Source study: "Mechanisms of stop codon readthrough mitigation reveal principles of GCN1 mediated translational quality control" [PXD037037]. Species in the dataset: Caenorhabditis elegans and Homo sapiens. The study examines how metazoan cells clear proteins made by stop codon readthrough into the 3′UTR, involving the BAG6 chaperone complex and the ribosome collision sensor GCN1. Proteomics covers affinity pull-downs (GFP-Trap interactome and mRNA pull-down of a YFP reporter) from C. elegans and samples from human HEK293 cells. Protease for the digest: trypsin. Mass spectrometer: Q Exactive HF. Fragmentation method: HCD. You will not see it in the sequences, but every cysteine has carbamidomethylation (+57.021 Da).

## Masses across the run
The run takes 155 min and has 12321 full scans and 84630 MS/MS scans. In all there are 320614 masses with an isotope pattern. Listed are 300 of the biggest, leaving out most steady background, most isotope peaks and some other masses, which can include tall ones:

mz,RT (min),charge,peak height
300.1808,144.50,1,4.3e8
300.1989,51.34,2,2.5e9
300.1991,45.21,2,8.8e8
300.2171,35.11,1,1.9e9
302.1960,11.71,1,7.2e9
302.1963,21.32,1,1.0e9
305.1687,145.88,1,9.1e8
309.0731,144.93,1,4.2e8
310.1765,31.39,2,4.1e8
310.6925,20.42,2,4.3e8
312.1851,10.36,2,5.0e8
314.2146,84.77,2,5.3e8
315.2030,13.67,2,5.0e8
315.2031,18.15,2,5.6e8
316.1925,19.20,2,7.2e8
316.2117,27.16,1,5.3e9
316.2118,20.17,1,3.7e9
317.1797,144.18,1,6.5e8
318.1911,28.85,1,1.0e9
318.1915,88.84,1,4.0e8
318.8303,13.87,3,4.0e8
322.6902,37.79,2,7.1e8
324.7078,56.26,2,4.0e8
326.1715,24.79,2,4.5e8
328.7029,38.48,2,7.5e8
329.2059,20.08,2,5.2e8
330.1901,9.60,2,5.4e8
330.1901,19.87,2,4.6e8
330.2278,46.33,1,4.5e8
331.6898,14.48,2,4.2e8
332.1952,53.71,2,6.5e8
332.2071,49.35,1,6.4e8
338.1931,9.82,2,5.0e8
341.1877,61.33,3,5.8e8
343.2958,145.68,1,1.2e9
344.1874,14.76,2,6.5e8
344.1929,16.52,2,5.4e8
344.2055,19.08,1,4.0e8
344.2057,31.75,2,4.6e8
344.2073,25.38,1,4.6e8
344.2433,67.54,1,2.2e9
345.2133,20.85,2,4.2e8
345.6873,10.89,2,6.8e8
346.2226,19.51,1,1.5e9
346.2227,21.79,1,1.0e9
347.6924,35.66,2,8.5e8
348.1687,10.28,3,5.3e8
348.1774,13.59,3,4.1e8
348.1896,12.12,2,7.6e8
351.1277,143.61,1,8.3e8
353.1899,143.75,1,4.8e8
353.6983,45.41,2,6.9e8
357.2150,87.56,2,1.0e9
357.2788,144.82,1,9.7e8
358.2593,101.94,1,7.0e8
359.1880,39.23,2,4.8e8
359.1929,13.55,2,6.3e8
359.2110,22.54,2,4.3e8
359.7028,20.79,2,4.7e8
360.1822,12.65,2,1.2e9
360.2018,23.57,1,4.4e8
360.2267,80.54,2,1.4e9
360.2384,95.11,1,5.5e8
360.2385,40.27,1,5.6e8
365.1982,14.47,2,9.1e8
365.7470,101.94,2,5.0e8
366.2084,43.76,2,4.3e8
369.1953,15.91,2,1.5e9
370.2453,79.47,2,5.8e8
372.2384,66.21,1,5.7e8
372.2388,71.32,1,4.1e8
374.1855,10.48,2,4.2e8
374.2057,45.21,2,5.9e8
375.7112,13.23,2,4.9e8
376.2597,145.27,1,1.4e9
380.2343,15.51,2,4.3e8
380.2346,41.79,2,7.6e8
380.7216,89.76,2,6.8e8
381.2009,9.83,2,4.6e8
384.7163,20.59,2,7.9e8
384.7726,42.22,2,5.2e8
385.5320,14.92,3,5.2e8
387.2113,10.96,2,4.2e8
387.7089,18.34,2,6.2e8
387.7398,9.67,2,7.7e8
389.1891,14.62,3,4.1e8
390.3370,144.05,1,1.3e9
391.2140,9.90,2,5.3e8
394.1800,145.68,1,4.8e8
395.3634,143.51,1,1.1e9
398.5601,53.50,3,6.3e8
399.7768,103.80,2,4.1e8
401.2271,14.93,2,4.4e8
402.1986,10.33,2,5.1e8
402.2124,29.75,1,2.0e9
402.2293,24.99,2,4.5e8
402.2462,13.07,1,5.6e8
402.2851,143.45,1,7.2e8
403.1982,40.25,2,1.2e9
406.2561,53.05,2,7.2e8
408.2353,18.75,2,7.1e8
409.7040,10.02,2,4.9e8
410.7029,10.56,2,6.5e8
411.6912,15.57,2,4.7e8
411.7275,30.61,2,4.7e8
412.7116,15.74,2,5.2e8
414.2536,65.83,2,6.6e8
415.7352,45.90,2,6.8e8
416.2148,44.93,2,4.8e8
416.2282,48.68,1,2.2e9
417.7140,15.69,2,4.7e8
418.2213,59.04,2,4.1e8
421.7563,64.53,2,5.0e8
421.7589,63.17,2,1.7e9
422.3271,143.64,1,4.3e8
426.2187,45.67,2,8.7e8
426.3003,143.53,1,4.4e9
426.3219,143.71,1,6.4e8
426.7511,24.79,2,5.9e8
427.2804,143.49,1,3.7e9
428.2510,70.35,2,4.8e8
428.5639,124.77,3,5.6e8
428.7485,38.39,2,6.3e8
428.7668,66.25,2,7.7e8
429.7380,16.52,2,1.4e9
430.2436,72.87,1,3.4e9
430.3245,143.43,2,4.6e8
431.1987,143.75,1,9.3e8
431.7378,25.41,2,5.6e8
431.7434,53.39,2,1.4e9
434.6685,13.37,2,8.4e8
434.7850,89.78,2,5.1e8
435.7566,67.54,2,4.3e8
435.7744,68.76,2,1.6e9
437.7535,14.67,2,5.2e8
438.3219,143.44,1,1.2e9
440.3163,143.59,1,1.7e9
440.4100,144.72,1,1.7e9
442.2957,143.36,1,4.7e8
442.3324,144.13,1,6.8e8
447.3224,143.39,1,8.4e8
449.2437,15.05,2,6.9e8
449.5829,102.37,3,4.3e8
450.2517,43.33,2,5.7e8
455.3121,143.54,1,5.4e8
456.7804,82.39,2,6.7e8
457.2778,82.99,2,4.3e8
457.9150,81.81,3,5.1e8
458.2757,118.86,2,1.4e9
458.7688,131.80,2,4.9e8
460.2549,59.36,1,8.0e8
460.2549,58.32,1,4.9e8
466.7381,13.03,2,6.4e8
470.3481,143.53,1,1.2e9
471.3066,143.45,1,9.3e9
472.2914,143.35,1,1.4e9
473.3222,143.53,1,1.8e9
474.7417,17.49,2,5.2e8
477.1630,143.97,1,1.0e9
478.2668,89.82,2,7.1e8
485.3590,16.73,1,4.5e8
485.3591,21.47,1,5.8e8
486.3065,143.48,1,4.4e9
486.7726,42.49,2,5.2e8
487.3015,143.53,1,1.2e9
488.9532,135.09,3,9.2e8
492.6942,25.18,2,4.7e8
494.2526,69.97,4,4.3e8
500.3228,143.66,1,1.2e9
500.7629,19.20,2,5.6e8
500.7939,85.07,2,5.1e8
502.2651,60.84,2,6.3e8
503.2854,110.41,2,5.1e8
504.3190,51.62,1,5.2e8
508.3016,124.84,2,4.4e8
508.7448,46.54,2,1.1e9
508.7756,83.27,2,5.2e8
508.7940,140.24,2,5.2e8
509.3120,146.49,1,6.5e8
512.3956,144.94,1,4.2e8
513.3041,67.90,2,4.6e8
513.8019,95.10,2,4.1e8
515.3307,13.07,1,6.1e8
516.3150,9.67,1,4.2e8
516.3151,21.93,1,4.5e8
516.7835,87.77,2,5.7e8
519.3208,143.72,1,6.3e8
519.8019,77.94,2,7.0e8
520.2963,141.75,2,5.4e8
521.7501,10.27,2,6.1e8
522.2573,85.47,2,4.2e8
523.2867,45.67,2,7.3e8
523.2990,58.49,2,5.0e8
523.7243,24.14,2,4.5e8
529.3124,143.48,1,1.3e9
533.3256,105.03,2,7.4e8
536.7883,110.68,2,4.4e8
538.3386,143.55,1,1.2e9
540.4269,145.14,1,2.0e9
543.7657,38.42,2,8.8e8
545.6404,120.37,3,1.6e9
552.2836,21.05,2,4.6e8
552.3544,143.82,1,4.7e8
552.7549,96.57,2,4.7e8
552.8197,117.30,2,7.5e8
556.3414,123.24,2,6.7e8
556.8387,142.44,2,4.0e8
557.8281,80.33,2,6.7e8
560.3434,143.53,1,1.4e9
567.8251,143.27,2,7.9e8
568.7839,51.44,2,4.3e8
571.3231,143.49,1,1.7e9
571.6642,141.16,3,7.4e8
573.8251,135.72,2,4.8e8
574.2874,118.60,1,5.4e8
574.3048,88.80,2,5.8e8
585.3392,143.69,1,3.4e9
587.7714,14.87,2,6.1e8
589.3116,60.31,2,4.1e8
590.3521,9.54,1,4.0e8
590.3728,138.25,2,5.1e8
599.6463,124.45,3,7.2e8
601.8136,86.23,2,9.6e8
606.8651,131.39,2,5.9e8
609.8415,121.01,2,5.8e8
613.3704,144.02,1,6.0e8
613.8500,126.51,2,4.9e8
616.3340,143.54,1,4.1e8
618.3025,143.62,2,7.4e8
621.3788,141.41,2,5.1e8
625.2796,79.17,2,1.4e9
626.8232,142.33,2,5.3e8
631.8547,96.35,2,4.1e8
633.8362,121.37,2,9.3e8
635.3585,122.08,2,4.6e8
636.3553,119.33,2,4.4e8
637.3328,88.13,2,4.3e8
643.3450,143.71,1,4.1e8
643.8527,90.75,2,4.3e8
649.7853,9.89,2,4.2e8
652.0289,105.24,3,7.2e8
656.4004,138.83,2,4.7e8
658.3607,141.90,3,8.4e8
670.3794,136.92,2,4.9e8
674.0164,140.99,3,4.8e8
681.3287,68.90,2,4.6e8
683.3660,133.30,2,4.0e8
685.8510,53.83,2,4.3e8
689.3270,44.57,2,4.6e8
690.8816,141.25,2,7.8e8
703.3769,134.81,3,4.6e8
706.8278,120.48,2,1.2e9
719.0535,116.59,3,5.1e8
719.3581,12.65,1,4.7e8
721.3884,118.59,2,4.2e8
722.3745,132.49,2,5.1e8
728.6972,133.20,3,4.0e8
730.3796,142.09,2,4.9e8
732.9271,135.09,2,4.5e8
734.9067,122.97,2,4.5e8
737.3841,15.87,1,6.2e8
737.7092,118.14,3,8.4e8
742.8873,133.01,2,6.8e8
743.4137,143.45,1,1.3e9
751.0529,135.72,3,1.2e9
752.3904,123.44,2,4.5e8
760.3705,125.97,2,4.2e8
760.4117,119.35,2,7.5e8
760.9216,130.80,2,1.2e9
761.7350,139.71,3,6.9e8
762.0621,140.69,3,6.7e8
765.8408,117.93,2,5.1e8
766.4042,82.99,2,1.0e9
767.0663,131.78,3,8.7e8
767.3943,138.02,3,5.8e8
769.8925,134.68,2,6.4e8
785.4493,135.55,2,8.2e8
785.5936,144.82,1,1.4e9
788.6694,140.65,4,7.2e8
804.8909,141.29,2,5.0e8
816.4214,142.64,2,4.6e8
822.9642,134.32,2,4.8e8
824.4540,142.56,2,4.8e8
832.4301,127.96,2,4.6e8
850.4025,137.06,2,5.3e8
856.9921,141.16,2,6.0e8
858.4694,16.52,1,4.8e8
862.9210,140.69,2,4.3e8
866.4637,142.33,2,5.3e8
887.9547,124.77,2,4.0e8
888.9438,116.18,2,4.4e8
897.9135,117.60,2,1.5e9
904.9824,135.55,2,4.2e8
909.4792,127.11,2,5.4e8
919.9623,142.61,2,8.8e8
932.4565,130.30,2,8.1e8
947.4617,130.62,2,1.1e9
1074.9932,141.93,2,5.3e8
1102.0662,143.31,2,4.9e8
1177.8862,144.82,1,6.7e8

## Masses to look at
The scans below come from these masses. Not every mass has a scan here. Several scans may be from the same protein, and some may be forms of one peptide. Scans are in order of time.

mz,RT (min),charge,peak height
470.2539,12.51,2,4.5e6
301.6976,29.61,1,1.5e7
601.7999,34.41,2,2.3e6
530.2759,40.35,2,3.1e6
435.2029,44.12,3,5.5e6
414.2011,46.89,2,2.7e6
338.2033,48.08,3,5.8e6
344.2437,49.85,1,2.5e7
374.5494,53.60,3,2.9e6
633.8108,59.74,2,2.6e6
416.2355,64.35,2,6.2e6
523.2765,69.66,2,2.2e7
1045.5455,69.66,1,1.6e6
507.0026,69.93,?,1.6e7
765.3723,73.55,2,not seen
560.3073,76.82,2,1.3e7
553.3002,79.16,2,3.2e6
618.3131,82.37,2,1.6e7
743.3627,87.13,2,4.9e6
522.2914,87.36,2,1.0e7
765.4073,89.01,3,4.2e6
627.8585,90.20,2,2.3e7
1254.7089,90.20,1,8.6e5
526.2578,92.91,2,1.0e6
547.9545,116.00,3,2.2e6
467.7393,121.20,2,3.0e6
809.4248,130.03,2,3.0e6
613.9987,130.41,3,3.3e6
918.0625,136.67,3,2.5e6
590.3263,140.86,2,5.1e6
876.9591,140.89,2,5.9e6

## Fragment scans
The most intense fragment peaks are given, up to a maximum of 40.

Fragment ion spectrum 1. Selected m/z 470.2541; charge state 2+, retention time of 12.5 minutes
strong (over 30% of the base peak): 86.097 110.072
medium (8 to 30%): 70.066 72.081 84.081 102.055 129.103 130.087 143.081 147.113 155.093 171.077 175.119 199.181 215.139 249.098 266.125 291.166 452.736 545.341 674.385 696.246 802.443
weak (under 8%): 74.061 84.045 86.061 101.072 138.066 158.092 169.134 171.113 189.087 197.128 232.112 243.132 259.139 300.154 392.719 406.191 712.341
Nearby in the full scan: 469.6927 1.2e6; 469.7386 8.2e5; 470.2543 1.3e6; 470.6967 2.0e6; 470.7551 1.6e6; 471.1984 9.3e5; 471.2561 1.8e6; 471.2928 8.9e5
First choice: HQEAVVTR
Probability: 98%
Peak identities: immonium V = 72.081 | immonium T = 74.061 | immonium E-H2O = 84.045 | immonium Q = 101.072 | immonium E = 102.055 | immonium H = 110.072 | y1-NH3 = 158.092 | y1 = 175.119 | b2-NH3 = 249.098 | y2-NH3 = 259.139 | b2 = 266.125 | int. EAV = 300.154 | y7-H2O 2+ = 392.719 | y5 = 545.341 | y6 = 674.385 | y7 = 802.443

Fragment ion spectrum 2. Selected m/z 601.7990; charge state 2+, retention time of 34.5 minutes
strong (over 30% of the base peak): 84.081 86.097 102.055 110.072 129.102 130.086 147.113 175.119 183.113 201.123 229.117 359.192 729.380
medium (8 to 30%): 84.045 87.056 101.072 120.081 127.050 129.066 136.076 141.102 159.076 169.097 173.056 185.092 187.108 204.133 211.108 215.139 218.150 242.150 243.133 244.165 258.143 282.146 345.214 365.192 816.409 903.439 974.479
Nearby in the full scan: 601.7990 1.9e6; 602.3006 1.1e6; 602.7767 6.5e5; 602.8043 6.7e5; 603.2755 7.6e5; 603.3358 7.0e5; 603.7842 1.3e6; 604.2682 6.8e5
First choice: EVASSPDEVAAK
Probability: 99%
Peak identities: immonium E-H2O = 84.045 | immonium K-NH3 = 84.081 | a1 = 102.055 | y1-H2O = 129.102 | y1-NH3 = 130.086 | y1 = 147.113 | a2 = 201.123 | b2-H2O = 211.108 | y2 = 218.150 | b2 = 229.117 | int. VAA = 242.150 | int. VAS = 258.143 | b3-H2O = 282.146 | y7 2+ = 365.192 | y7 = 729.380 | y8 = 816.409 | y9 = 903.439 | y10 = 974.479

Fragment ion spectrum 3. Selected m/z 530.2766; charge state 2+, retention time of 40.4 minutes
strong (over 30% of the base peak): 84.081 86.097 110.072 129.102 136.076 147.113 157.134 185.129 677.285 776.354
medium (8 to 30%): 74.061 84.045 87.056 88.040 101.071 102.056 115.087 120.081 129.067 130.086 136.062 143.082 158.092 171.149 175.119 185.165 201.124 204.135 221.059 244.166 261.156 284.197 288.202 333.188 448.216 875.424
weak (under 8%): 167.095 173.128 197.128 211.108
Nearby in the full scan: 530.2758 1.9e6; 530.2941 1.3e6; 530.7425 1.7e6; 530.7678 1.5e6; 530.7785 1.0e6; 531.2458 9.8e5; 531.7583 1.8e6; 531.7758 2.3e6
First choice: ALVVNDDGTR
Probability: 99%
Peak identities: immonium T = 74.061 | immonium L/I = 86.097 | immonium N = 87.056 | immonium D = 88.040 | a2 = 157.134 | y1-NH3 = 158.092 | y1 = 175.119 | b2 = 185.129 | b3 = 284.197 | y3 = 333.188 | y4 = 448.216 | y6 = 677.285 | y7 = 776.354 | y8 = 875.424

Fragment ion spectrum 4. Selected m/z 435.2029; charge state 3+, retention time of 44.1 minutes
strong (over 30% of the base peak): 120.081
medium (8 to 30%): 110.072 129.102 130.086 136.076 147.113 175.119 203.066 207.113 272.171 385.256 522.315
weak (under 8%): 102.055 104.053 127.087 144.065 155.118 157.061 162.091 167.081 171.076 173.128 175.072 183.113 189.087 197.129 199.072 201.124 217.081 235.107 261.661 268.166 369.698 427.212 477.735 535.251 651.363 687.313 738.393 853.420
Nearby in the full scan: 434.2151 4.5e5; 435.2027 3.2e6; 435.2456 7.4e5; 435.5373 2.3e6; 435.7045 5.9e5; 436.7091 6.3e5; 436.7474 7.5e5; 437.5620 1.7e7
First choice: FSDTDSEHIPR
Probability: 99%
Peak identities: immonium E = 102.055 | immonium H = 110.072 | immonium F = 120.081 | int. SD-CO = 175.072 | y1 = 175.119 | int. DT-CO = 189.087 | int. DT-H2O = 199.072 | int. SD = 203.066 | a2 = 207.113 | int. DT = 217.081 | b2 = 235.107 | y4 2+ = 261.661 | y2 = 272.171 | y6 2+ = 369.698 | y3 = 385.256 | y7 2+ = 427.212 | y8 2+ = 477.735 | y4 = 522.315 | y9 2+ = 535.251 | y5 = 651.363 | y6 = 738.393 | y7 = 853.420

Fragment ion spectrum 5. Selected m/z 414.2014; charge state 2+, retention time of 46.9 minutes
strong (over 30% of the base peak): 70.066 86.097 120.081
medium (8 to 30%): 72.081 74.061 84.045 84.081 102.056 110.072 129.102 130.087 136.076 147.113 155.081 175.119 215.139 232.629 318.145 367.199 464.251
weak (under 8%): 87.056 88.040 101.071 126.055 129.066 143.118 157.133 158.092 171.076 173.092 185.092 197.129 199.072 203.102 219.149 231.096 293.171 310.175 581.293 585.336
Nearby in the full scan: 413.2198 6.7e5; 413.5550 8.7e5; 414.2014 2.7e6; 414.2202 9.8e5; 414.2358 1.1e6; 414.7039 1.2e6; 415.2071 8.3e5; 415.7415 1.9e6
First choice: ESFPGYK
Probability: 95%
Peak identities: immonium P = 70.066 | immonium E-H2O = 84.045 | immonium K-NH3 = 84.081 | a1 = 102.056 | immonium F = 120.081 | y1-H2O = 129.102 | y1-NH3 = 130.087 | immonium Y = 136.076 | y1 = 147.113 | int. PG = 155.081 | b2-H2O = 199.072 | y4 2+ = 232.629 | y2 = 310.175 | int. PGY = 318.145 | y3 = 367.199 | y4 = 464.251

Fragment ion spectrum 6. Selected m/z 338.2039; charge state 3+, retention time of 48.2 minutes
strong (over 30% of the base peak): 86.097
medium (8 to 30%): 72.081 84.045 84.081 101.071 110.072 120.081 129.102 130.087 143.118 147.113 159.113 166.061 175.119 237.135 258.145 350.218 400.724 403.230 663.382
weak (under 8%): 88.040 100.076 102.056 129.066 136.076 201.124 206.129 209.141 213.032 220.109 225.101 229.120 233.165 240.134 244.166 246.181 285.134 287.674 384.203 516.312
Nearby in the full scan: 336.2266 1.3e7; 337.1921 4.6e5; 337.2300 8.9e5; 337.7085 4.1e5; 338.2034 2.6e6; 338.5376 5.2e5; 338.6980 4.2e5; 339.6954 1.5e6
First choice: IVHFIGAQK
Probability: 99%
Peak identities: immonium V = 72.081 | immonium Q-NH3 = 84.045 | immonium K-NH3 = 84.081 | immonium L/I = 86.097 | immonium Q = 101.071 | immonium H = 110.072 | immonium F = 120.081 | int. GA = 129.066 | y1-H2O = 129.102 | y1-NH3 = 130.087 | y1 = 147.113 | int. VH-CO = 209.141 | int. VH = 237.135 | y2-NH3 = 258.145 | int. HF = 285.134 | b3 = 350.218 | int. VHF = 384.203 | y7 2+ = 400.724 | y4 = 403.230 | y5 = 516.312 | y6 = 663.382

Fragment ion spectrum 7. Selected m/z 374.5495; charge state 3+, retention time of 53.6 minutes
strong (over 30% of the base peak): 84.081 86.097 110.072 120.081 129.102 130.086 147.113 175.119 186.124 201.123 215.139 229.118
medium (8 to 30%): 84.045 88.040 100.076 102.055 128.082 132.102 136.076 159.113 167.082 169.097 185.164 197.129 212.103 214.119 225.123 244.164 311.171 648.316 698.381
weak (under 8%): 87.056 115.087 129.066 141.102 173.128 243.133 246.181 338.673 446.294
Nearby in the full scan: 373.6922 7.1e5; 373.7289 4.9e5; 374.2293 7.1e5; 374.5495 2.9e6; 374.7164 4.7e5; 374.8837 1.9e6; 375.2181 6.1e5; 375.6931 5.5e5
First choice: PNVIDHSLVK
Probability: 99%
Peak identities: immonium K-NH3 = 84.081 | immonium L/I = 86.097 | immonium N = 87.056 | immonium D = 88.040 | immonium H = 110.072 | y1-H2O = 129.102 | y1-NH3 = 130.086 | y1 = 147.113 | b2 = 212.103 | y4-NH3 2+ = 215.139 | y2 = 246.181 | b3 = 311.171 | b6 2+ = 338.673 | y4 = 446.294 | y6 = 698.381

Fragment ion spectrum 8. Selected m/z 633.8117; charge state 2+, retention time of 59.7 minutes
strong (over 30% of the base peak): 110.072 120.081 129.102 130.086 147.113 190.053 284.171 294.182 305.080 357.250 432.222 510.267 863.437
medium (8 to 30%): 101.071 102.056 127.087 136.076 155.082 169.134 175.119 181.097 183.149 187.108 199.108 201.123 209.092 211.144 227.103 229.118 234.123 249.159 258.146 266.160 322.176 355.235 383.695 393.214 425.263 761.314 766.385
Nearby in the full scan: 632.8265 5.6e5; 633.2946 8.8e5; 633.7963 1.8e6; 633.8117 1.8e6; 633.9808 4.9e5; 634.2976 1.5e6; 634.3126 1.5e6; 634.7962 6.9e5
First choice: not identified

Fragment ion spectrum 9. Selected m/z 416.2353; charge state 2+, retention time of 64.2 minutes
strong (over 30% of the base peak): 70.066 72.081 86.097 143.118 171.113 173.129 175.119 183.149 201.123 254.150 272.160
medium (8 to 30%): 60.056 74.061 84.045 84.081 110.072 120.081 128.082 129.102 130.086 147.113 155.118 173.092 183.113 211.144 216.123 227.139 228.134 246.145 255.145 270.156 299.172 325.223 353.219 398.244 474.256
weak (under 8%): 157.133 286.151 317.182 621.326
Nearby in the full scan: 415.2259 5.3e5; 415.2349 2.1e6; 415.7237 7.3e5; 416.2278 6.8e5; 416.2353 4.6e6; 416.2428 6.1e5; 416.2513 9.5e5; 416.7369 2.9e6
First choice: PLFPTEK
Probability: 35%
Peak identities: immonium P = 70.066 | immonium T = 74.061 | immonium E-H2O = 84.045 | immonium K-NH3 = 84.081 | immonium L/I = 86.097 | immonium F = 120.081 | y1-H2O = 129.102 | y1-NH3 = 130.086 | y1 = 147.113 | a2 = 183.149 | b2 = 211.144 | y4 = 474.256 | y5 = 621.326

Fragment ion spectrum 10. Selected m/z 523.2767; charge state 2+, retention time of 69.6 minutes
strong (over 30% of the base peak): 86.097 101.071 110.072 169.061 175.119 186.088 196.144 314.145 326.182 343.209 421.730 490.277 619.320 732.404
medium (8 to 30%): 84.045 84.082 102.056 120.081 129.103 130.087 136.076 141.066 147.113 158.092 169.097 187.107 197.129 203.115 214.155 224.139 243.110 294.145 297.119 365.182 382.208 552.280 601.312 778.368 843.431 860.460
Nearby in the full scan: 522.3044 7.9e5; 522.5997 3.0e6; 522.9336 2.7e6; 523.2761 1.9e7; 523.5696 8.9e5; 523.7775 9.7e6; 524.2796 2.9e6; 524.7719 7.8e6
First choice: ANQLEFPAR
Probability: 99%
Peak identities: immonium E-H2O = 84.045 | immonium L/I = 86.097 | immonium Q = 101.071 | immonium E = 102.056 | immonium F = 120.081 | a2 = 158.092 | b2-NH3 = 169.061 | int. PA = 169.097 | y1 = 175.119 | b2 = 186.088 | int. NQ = 243.110 | b3-NH3 = 297.119 | b3 = 314.145 | y3-NH3 = 326.182 | y3 = 343.209 | y7-H2O 2+ = 421.730 | y4 = 490.277 | y5-H2O = 601.312 | y5 = 619.320 | y6 = 732.404 | y7-NH3 = 843.431 | y7 = 860.460

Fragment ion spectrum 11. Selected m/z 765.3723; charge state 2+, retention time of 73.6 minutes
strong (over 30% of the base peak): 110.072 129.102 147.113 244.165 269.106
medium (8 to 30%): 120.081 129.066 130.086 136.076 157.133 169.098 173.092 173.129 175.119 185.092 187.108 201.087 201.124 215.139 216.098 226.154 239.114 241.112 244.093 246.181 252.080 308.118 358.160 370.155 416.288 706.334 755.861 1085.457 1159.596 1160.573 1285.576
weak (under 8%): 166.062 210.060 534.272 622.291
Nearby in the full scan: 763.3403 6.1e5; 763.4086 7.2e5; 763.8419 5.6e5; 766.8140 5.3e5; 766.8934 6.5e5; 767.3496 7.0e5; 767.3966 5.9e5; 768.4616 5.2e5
First choice: MHTPDDTTVDGIVK at M+1
Probability: 90%
Peak identities: immonium H = 110.072 | y1-H2O = 129.102 | y1-NH3 = 130.086 | y1 = 147.113 | int. TV-CO = 173.129 | int. TV = 201.124 | int. HT = 239.114 | a2 = 241.112 | y2 = 246.181 | b2 = 269.106 | b3 = 370.155 | y4 = 416.288 | prec-H2O 2+ = 755.861 | y11 = 1159.596

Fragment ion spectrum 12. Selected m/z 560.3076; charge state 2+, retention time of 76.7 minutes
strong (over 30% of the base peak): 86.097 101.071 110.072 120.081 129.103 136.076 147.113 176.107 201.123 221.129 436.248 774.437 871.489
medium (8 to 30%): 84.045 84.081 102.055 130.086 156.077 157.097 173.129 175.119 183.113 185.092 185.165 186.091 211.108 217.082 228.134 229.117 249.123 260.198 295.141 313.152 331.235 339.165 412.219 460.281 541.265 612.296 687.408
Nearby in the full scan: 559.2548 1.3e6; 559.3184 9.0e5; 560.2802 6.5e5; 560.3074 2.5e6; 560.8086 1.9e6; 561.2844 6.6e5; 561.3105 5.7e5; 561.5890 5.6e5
First choice: FTPSQVEAIK
Probability: 99%
Peak identities: immonium E-H2O = 84.045 | immonium K-NH3 = 84.081 | immonium L/I = 86.097 | immonium Q = 101.071 | immonium E = 102.055 | immonium F = 120.081 | y1-H2O = 129.103 | y1-NH3 = 130.086 | y1 = 147.113 | int. PS-CO = 157.097 | int. PS = 185.092 | int. VE-CO = 201.123 | int. VE-H2O = 211.108 | a2 = 221.129 | int. QV = 228.134 | int. VE = 229.117 | b2 = 249.123 | y2 = 260.198 | int. PSQ-H2O = 295.141 | int. PSQ = 313.152 | y3 = 331.235 | int. PSQV = 412.219 | y8 2+ = 436.248 | y4 = 460.281 | int. PSQVE = 541.265 | int. PSQVEA = 612.296 | y6 = 687.408 | y7 = 774.437 | y8 = 871.489

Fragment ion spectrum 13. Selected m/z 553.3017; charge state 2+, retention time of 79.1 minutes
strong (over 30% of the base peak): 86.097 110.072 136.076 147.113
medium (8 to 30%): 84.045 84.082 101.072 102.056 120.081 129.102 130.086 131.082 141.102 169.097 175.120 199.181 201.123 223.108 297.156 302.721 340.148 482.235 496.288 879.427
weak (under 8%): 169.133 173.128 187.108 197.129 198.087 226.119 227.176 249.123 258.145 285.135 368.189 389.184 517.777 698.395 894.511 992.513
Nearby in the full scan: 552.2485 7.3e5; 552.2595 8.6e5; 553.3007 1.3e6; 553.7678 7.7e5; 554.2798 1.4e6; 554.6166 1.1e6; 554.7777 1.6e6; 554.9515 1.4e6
First choice: ILGSLQSEMK
Probability: 75%
Peak identities: immonium E-H2O = 84.045 | immonium K-NH3 = 84.082 | immonium L/I = 86.097 | immonium Q = 101.072 | immonium E = 102.056 | y1-H2O = 129.102 | y1-NH3 = 130.086 | y1 = 147.113 | a2 = 199.181 | b2 = 227.176 | int. LGS = 258.145 | y6 2+ = 368.189 | y3-H2O = 389.184 | y8 = 879.427 | y9 = 992.513

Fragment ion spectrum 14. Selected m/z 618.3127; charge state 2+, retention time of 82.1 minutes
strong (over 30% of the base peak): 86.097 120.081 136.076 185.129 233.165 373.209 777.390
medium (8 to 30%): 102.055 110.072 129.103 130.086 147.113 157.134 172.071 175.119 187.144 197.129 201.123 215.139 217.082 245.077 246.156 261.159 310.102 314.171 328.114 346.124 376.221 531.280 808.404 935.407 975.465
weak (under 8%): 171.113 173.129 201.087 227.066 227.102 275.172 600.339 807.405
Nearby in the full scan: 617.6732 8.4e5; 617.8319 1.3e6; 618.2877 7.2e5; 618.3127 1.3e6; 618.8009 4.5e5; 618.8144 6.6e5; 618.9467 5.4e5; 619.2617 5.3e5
First choice: FLSDLESAPEK
Probability: 90%
Peak identities: immonium L/I = 86.097 | immonium E = 102.055 | immonium F = 120.081 | y1-H2O = 129.103 | y1-NH3 = 130.086 | y1 = 147.113 | int. LS-CO = 173.129 | int. LS = 201.123 | int. ES = 217.082 | int. PE = 227.102 | a2 = 233.165 | b2 = 261.159 | y3 = 373.209 | y5 = 531.280 | y9 = 975.465

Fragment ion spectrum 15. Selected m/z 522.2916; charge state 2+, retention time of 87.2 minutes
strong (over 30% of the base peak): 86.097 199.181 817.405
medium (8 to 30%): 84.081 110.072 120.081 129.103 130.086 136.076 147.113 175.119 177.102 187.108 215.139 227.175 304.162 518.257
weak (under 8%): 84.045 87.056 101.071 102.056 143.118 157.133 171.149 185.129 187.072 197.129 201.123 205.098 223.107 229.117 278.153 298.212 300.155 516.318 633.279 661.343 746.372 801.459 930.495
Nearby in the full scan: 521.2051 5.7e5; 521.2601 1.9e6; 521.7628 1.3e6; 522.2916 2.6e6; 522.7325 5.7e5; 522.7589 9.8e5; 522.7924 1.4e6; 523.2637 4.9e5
First choice: IIALDVDER
Probability: 99%
Peak identities: immonium E-H2O = 84.045 | immonium L/I = 86.097 | immonium E = 102.056 | int. IA-CO = 157.133 | y1 = 175.119 | int. IA = 185.129 | a2 = 199.181 | int. LD-CO = 201.123 | b2 = 227.175 | int. LD = 229.117 | b3 = 298.212 | int. ALD = 300.155 | y2 = 304.162 | y4 = 518.257 | y5 = 633.279 | y6 = 746.372 | y7 = 817.405 | y8 = 930.495

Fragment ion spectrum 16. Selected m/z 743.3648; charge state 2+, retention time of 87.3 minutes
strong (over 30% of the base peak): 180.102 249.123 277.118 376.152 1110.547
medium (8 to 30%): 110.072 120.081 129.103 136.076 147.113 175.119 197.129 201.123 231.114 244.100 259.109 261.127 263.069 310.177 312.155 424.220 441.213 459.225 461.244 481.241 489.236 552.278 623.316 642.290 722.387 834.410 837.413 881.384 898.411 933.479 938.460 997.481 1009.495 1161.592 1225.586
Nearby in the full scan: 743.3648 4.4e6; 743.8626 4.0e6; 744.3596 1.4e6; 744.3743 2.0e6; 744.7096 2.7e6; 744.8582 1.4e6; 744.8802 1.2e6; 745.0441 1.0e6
First choice: EFVTATDVAAGNYK
Probability: 99%
Peak identities: immonium F = 120.081 | y1-H2O = 129.103 | immonium Y = 136.076 | y1 = 147.113 | int. VT = 201.123 | a2 = 249.123 | b2-H2O = 259.109 | b2 = 277.118 | y2 = 310.177 | y3 = 424.220 | b4-H2O = 459.225 | y4 = 481.241 | y5 = 552.278 | y6 = 623.316 | y7 = 722.387 | y8 = 837.413 | y9 = 938.460 | y10 = 1009.495 | y11 = 1110.547

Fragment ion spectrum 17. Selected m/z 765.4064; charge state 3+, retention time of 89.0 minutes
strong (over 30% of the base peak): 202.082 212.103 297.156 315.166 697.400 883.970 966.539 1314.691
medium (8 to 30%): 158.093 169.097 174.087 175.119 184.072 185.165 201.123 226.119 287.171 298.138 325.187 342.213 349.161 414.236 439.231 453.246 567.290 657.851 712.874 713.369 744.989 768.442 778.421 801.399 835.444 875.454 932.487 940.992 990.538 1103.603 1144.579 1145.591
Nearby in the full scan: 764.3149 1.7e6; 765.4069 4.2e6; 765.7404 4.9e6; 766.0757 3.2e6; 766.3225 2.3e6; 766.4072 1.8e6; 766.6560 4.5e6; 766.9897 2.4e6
First choice: NSLVNPNLQPNHPTAPPQSLR
Probability: 99%
Peak identities: y1-NH3 = 158.093 | int. AP = 169.097 | a2 = 174.087 | y1 = 175.119 | b2-H2O = 184.072 | int. SL = 201.123 | b2 = 202.082 | int. NP = 212.103 | int. QP = 226.119 | a3 = 287.171 | b3-H2O = 297.156 | b3-NH3 = 298.138 | b3 = 315.166 | int. PNL = 325.187 | int. PNH = 349.161 | b4 = 414.236 | int. NPNL = 439.231 | int. PNLQ = 453.246 | y12 2+ = 657.851 | y6 = 697.400 | y13-H2O 2+ = 712.874 | b13 2+ = 713.369 | y7 = 768.442 | y14 2+ = 778.421 | y15 2+ = 835.444 | y16-NH3 2+ = 875.454 | y16 2+ = 883.970 | y17-NH3 2+ = 932.487 | y17 2+ = 940.992 | y9 = 966.539 | y10 = 1103.603 | y12 = 1314.691

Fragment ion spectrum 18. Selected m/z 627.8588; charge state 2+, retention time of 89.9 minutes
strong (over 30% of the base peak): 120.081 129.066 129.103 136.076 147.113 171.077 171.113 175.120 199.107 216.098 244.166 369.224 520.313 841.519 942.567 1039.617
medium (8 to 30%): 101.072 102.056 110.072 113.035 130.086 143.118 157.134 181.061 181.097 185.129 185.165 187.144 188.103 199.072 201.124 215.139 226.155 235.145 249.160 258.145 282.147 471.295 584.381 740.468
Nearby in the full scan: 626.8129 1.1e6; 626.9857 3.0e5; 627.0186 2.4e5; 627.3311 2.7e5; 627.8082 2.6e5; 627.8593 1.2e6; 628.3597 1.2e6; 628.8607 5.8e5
First choice: TNPTTGVINLPK
Probability: 99%
Peak identities: y1-H2O = 129.103 | y1-NH3 = 130.086 | y1 = 147.113 | int. PT-CO = 171.113 | int. PT-H2O = 181.097 | a2 = 188.103 | b2-NH3 = 199.072 | int. PT = 199.107 | b2 = 216.098 | y2-H2O = 226.155 | y2 = 244.166 | int. TGV = 258.145 | y4 = 471.295 | y10 2+ = 520.313 | y5 = 584.381 | y7 = 740.468 | y8 = 841.519 | y9 = 942.567 | y10 = 1039.617

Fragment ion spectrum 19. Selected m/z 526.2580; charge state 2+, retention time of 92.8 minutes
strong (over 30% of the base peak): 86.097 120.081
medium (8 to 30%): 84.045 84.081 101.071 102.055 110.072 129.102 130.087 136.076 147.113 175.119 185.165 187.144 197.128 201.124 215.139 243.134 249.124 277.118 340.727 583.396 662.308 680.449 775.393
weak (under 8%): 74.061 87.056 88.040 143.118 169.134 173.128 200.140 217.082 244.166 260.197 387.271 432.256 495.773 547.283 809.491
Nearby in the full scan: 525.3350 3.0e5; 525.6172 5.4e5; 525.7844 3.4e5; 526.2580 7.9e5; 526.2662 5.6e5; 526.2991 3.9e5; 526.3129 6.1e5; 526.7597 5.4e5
First choice: FEIDDLSGR
Probability: 99%
Peak identities: immonium E-H2O = 84.045 | immonium L/I = 86.097 | immonium D = 88.040 | immonium E = 102.055 | immonium F = 120.081 | int. LS-CO = 173.128 | y1 = 175.119 | int. LS = 201.124 | a2 = 249.124 | b2 = 277.118 | y4 = 432.256 | y5 = 547.283 | y6 = 662.308 | y7 = 775.393
Looks chimeric with: LEEPPVLVR, charge 2, m/z 526.31; its peaks: b2 = 243.134 | y3 = 387.271 | y5 = 583.396 | y6 = 680.449 | y7 = 809.491

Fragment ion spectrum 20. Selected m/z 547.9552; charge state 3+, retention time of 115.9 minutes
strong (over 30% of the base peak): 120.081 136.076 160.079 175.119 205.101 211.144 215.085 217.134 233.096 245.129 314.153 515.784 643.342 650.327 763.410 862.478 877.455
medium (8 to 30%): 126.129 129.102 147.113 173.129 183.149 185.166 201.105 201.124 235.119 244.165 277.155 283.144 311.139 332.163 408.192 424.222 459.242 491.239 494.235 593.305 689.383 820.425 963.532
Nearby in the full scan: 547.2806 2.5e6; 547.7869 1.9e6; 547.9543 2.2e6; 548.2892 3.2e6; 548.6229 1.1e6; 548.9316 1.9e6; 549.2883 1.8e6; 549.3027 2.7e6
First choice: MPFYLLPHPSTNPK
Probability: 90%
Peak identities: immonium F = 120.081 | y1-H2O = 129.102 | immonium Y = 136.076 | y1 = 147.113 | a2 = 201.105 | y2 = 244.165 | y6 = 643.342 | y8 = 877.455

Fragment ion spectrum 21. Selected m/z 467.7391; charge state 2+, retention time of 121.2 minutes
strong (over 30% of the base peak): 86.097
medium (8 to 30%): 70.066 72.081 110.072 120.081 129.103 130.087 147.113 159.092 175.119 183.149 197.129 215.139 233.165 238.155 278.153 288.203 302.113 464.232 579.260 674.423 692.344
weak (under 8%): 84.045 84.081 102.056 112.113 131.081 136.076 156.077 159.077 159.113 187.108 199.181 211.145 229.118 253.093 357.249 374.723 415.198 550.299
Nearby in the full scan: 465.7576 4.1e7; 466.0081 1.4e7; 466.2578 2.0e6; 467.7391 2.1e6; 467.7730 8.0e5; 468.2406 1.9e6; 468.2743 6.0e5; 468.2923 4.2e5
First choice: ELLDWMK
Probability: 99%
Peak identities: immonium E-H2O = 84.045 | immonium K-NH3 = 84.081 | immonium L/I = 86.097 | a1 = 102.056 | y1-H2O = 129.103 | y1-NH3 = 130.087 | y1 = 147.113 | immonium W = 159.092 | a2 = 215.139 | int. LD = 229.118 | y2 = 278.153 | int. DW = 302.113 | int. LDW = 415.198 | y3 = 464.232 | y4 = 579.260 | y5 = 692.344

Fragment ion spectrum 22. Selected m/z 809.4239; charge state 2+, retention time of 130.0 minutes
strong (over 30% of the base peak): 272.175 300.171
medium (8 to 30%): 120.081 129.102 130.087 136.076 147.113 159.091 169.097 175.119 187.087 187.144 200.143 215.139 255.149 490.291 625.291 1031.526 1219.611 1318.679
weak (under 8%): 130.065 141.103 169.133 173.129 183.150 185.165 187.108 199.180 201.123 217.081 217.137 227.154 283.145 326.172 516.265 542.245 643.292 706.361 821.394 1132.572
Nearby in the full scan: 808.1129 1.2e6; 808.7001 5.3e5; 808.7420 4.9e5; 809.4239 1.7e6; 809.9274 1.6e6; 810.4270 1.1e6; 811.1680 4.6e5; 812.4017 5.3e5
First choice: WIVSTPIDTDTIEK
Probability: 99%
Peak identities: y1-H2O = 129.102 | y1-NH3 = 130.087 | y1 = 147.113 | immonium W = 159.091 | int. VS-H2O = 169.097 | int. VS = 187.108 | int. TI-CO = 187.144 | int. TI = 215.139 | int. DT = 217.081 | a2 = 272.175 | b2 = 300.171 | int. PID = 326.172 | y4 = 490.291 | y9 2+ = 516.265 | int. PIDTD = 542.245 | int. PIDTDT = 643.292 | y6 = 706.361 | y7 = 821.394 | y9 = 1031.526 | y10 = 1132.572 | y11 = 1219.611 | y12 = 1318.679

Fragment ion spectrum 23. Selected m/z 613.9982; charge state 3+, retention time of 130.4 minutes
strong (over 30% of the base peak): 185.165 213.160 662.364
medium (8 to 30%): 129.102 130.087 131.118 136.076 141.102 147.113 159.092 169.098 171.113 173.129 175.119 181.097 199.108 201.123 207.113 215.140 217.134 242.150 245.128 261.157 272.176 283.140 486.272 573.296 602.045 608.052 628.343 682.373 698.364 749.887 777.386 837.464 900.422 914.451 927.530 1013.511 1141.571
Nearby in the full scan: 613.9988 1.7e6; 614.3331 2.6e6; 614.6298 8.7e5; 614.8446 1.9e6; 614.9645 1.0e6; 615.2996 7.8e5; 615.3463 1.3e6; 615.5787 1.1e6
First choice: LVEPFLQVHDPATFAR
Probability: 99%
Peak identities: int. PA-CO = 141.102 | int. PA = 169.098 | y1 = 175.119 | a2 = 185.165 | b2 = 213.160 | int. PF-CO = 217.134 | int. LQ = 242.150 | int. PF = 245.128 | int. FL = 261.157 | int. PFLQ = 486.272 | y6 = 662.364 | y13 2+ = 749.887 | y7 = 777.386 | y8 = 914.451 | y9 = 1013.511 | y10 = 1141.571

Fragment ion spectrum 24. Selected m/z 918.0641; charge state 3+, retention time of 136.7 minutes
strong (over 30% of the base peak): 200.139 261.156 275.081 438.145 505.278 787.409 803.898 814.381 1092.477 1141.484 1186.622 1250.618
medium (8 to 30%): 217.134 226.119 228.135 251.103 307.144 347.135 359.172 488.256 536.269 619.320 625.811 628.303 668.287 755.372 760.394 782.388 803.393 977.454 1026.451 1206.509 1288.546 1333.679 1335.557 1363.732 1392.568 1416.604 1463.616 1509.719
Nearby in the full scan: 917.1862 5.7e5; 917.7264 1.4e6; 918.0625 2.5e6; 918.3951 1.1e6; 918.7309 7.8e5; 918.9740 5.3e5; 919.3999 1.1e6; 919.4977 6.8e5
First choice: NLDREWYDNEGAFDDEYNPFNK at M+1
Probability: 99%
Peak identities: a2 = 200.139 | b2 = 228.135 | y2 = 261.156 | int. NPF = 359.172 | y4-NH3 = 488.256 | y4 = 505.278 | y5 = 619.320 | b5 = 628.303 | b10 2+ = 668.287 | y6 = 782.388 | b6 = 814.381 | b7 = 977.454 | y8 = 1026.451 | b8 = 1092.477 | y9 = 1141.484 | b9 = 1206.509 | y10 = 1288.546 | b10 = 1335.557 | b11 = 1392.568 | y12 = 1416.604 | b12 = 1463.616

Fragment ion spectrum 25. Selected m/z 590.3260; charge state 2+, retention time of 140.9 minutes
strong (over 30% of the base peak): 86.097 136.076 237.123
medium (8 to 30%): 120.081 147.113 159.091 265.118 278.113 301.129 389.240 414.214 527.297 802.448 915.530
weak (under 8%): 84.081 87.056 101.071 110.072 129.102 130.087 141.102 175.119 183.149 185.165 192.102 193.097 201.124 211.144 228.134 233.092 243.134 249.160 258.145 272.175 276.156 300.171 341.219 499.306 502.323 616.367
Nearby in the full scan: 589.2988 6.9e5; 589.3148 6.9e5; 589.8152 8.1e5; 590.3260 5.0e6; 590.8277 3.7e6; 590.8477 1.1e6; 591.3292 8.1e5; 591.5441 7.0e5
First choice: TYLWNLIEK
Probability: 99%
Peak identities: immonium K-NH3 = 84.081 | immonium L/I = 86.097 | immonium N = 87.056 | y1-H2O = 129.102 | y1-NH3 = 130.087 | immonium Y = 136.076 | y1 = 147.113 | immonium W = 159.091 | int. NL = 228.134 | a2 = 237.123 | int. IE = 243.134 | y2-H2O = 258.145 | b2 = 265.118 | y2 = 276.156 | y5-NH3 2+ = 300.171 | int. WN = 301.129 | int. NLI = 341.219 | y3 = 389.240 | int. LWN = 414.214 | y4 = 502.323 | int. LWNL = 527.297 | y5 = 616.367 | y6 = 802.448 | y7 = 915.530

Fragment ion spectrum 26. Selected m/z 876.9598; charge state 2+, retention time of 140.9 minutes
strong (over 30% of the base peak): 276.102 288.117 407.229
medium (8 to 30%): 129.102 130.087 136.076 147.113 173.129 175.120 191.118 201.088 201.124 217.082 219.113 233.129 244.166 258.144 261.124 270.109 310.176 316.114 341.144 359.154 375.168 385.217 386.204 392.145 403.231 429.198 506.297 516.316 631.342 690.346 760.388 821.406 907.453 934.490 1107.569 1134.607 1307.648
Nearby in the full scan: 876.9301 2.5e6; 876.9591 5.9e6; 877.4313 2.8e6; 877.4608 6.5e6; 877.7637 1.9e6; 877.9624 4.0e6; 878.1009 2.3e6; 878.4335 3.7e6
First choice: FASEALTVIGEEVPYK
Probability: 99%
Peak identities: y1-H2O = 129.102 | y1-NH3 = 130.087 | immonium Y = 136.076 | y1 = 147.113 | a2 = 191.118 | b2 = 219.113 | int. ASE-H2O = 270.109 | int. ASE = 288.117 | y2 = 310.176 | int. GEE = 316.114 | int. ASEA = 359.154 | y3 = 407.229 | int. IGEE = 429.198 | y4 = 506.297 | y7 = 821.406 | y8 = 934.490 | y10 = 1134.607

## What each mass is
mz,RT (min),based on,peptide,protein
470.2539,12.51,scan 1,HQEAVVTR,emb-4
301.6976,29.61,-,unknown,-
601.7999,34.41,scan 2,EVASSPDEVAAK,tir-1
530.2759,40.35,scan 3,ALVVNDDGTR,wdr-48
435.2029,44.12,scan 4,FSDTDSEHIPR,rcs-1
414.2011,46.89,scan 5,ESFPGYK,emb-4
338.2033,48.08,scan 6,IVHFIGAQK,gyg-2
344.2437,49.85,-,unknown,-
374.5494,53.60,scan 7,PNVIDHSLVK,plst-1
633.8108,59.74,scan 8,unknown,-
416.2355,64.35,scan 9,PLFPTEK (only a guess),"emb-4, if the peptide is right"
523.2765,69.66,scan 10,ANQLEFPAR,istr-1
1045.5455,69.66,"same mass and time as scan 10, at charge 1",ANQLEFPAR,istr-1
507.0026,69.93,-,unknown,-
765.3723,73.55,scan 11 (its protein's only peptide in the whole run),MHTPDDTTVDGIVK at M+1,Activin types I and II receptor domain-containing protein (Q7YX64) (rests on one peptide)
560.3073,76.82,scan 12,FTPSQVEAIK,emb-4
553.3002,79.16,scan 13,ILGSLQSEMK (uncertain),"hsp-75, if the peptide is right"
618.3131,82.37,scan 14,FLSDLESAPEK,got-1.2
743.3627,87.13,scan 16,EFVTATDVAAGNYK,plst-1
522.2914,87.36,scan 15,IIALDVDER,emb-4
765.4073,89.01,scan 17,NSLVNPNLQPNHPTAPPQSLR,istr-1
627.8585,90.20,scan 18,TNPTTGVINLPK,istr-1
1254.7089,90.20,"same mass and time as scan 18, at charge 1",TNPTTGVINLPK,istr-1
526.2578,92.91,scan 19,FEIDDLSGR,emb-4
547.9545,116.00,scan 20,MPFYLLPHPSTNPK,wdr-48
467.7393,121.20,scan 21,ELLDWMK,hsp-75
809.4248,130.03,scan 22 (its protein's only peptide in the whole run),WIVSTPIDTDTIEK,rbg-2 (rests on one peptide)
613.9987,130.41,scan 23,LVEPFLQVHDPATFAR,tir-1
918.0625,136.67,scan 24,NLDREWYDNEGAFDDEYNPFNK at M+1,mog-1
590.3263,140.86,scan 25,TYLWNLIEK,emb-4
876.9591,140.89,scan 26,FASEALTVIGEEVPYK,tir-1

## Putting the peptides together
- Scans 1, 5, 12, 15, 19 and 25: 6 peptides of Intron-binding protein aquarius (emb-4, Q9U1Q7). These scans cover residues 6-13, 215-223, 314-322, 737-743, 806-815 and 870-878 of its 1467 residues. Scan 9 may belong here too.
- Scans 2, 23 and 26: 3 peptides of NAD(+) hydrolase tir-1 (tir-1, Q86DA5). These scans cover residues 500-515 and 579-606 of its 981 residues.
- Scans 3 and 20: 2 peptides of WD repeat-containing protein 48 homolog (wdr-48, Q20059). These scans cover residues 225-234 and 586-599 of its 683 residues.
- Scans 7 and 16: 2 peptides of Calponin-homology (CH) domain-containing protein (plst-1, U4PMA7). These scans cover residues 72-85 and 288-297 of its 370 residues.
- Scans 10, 17 and 18: 3 peptides of IST1 homolog (istr-1, G5ECX8). These scans cover residues 139-147, 326-337 and 368-388 of its 445 residues.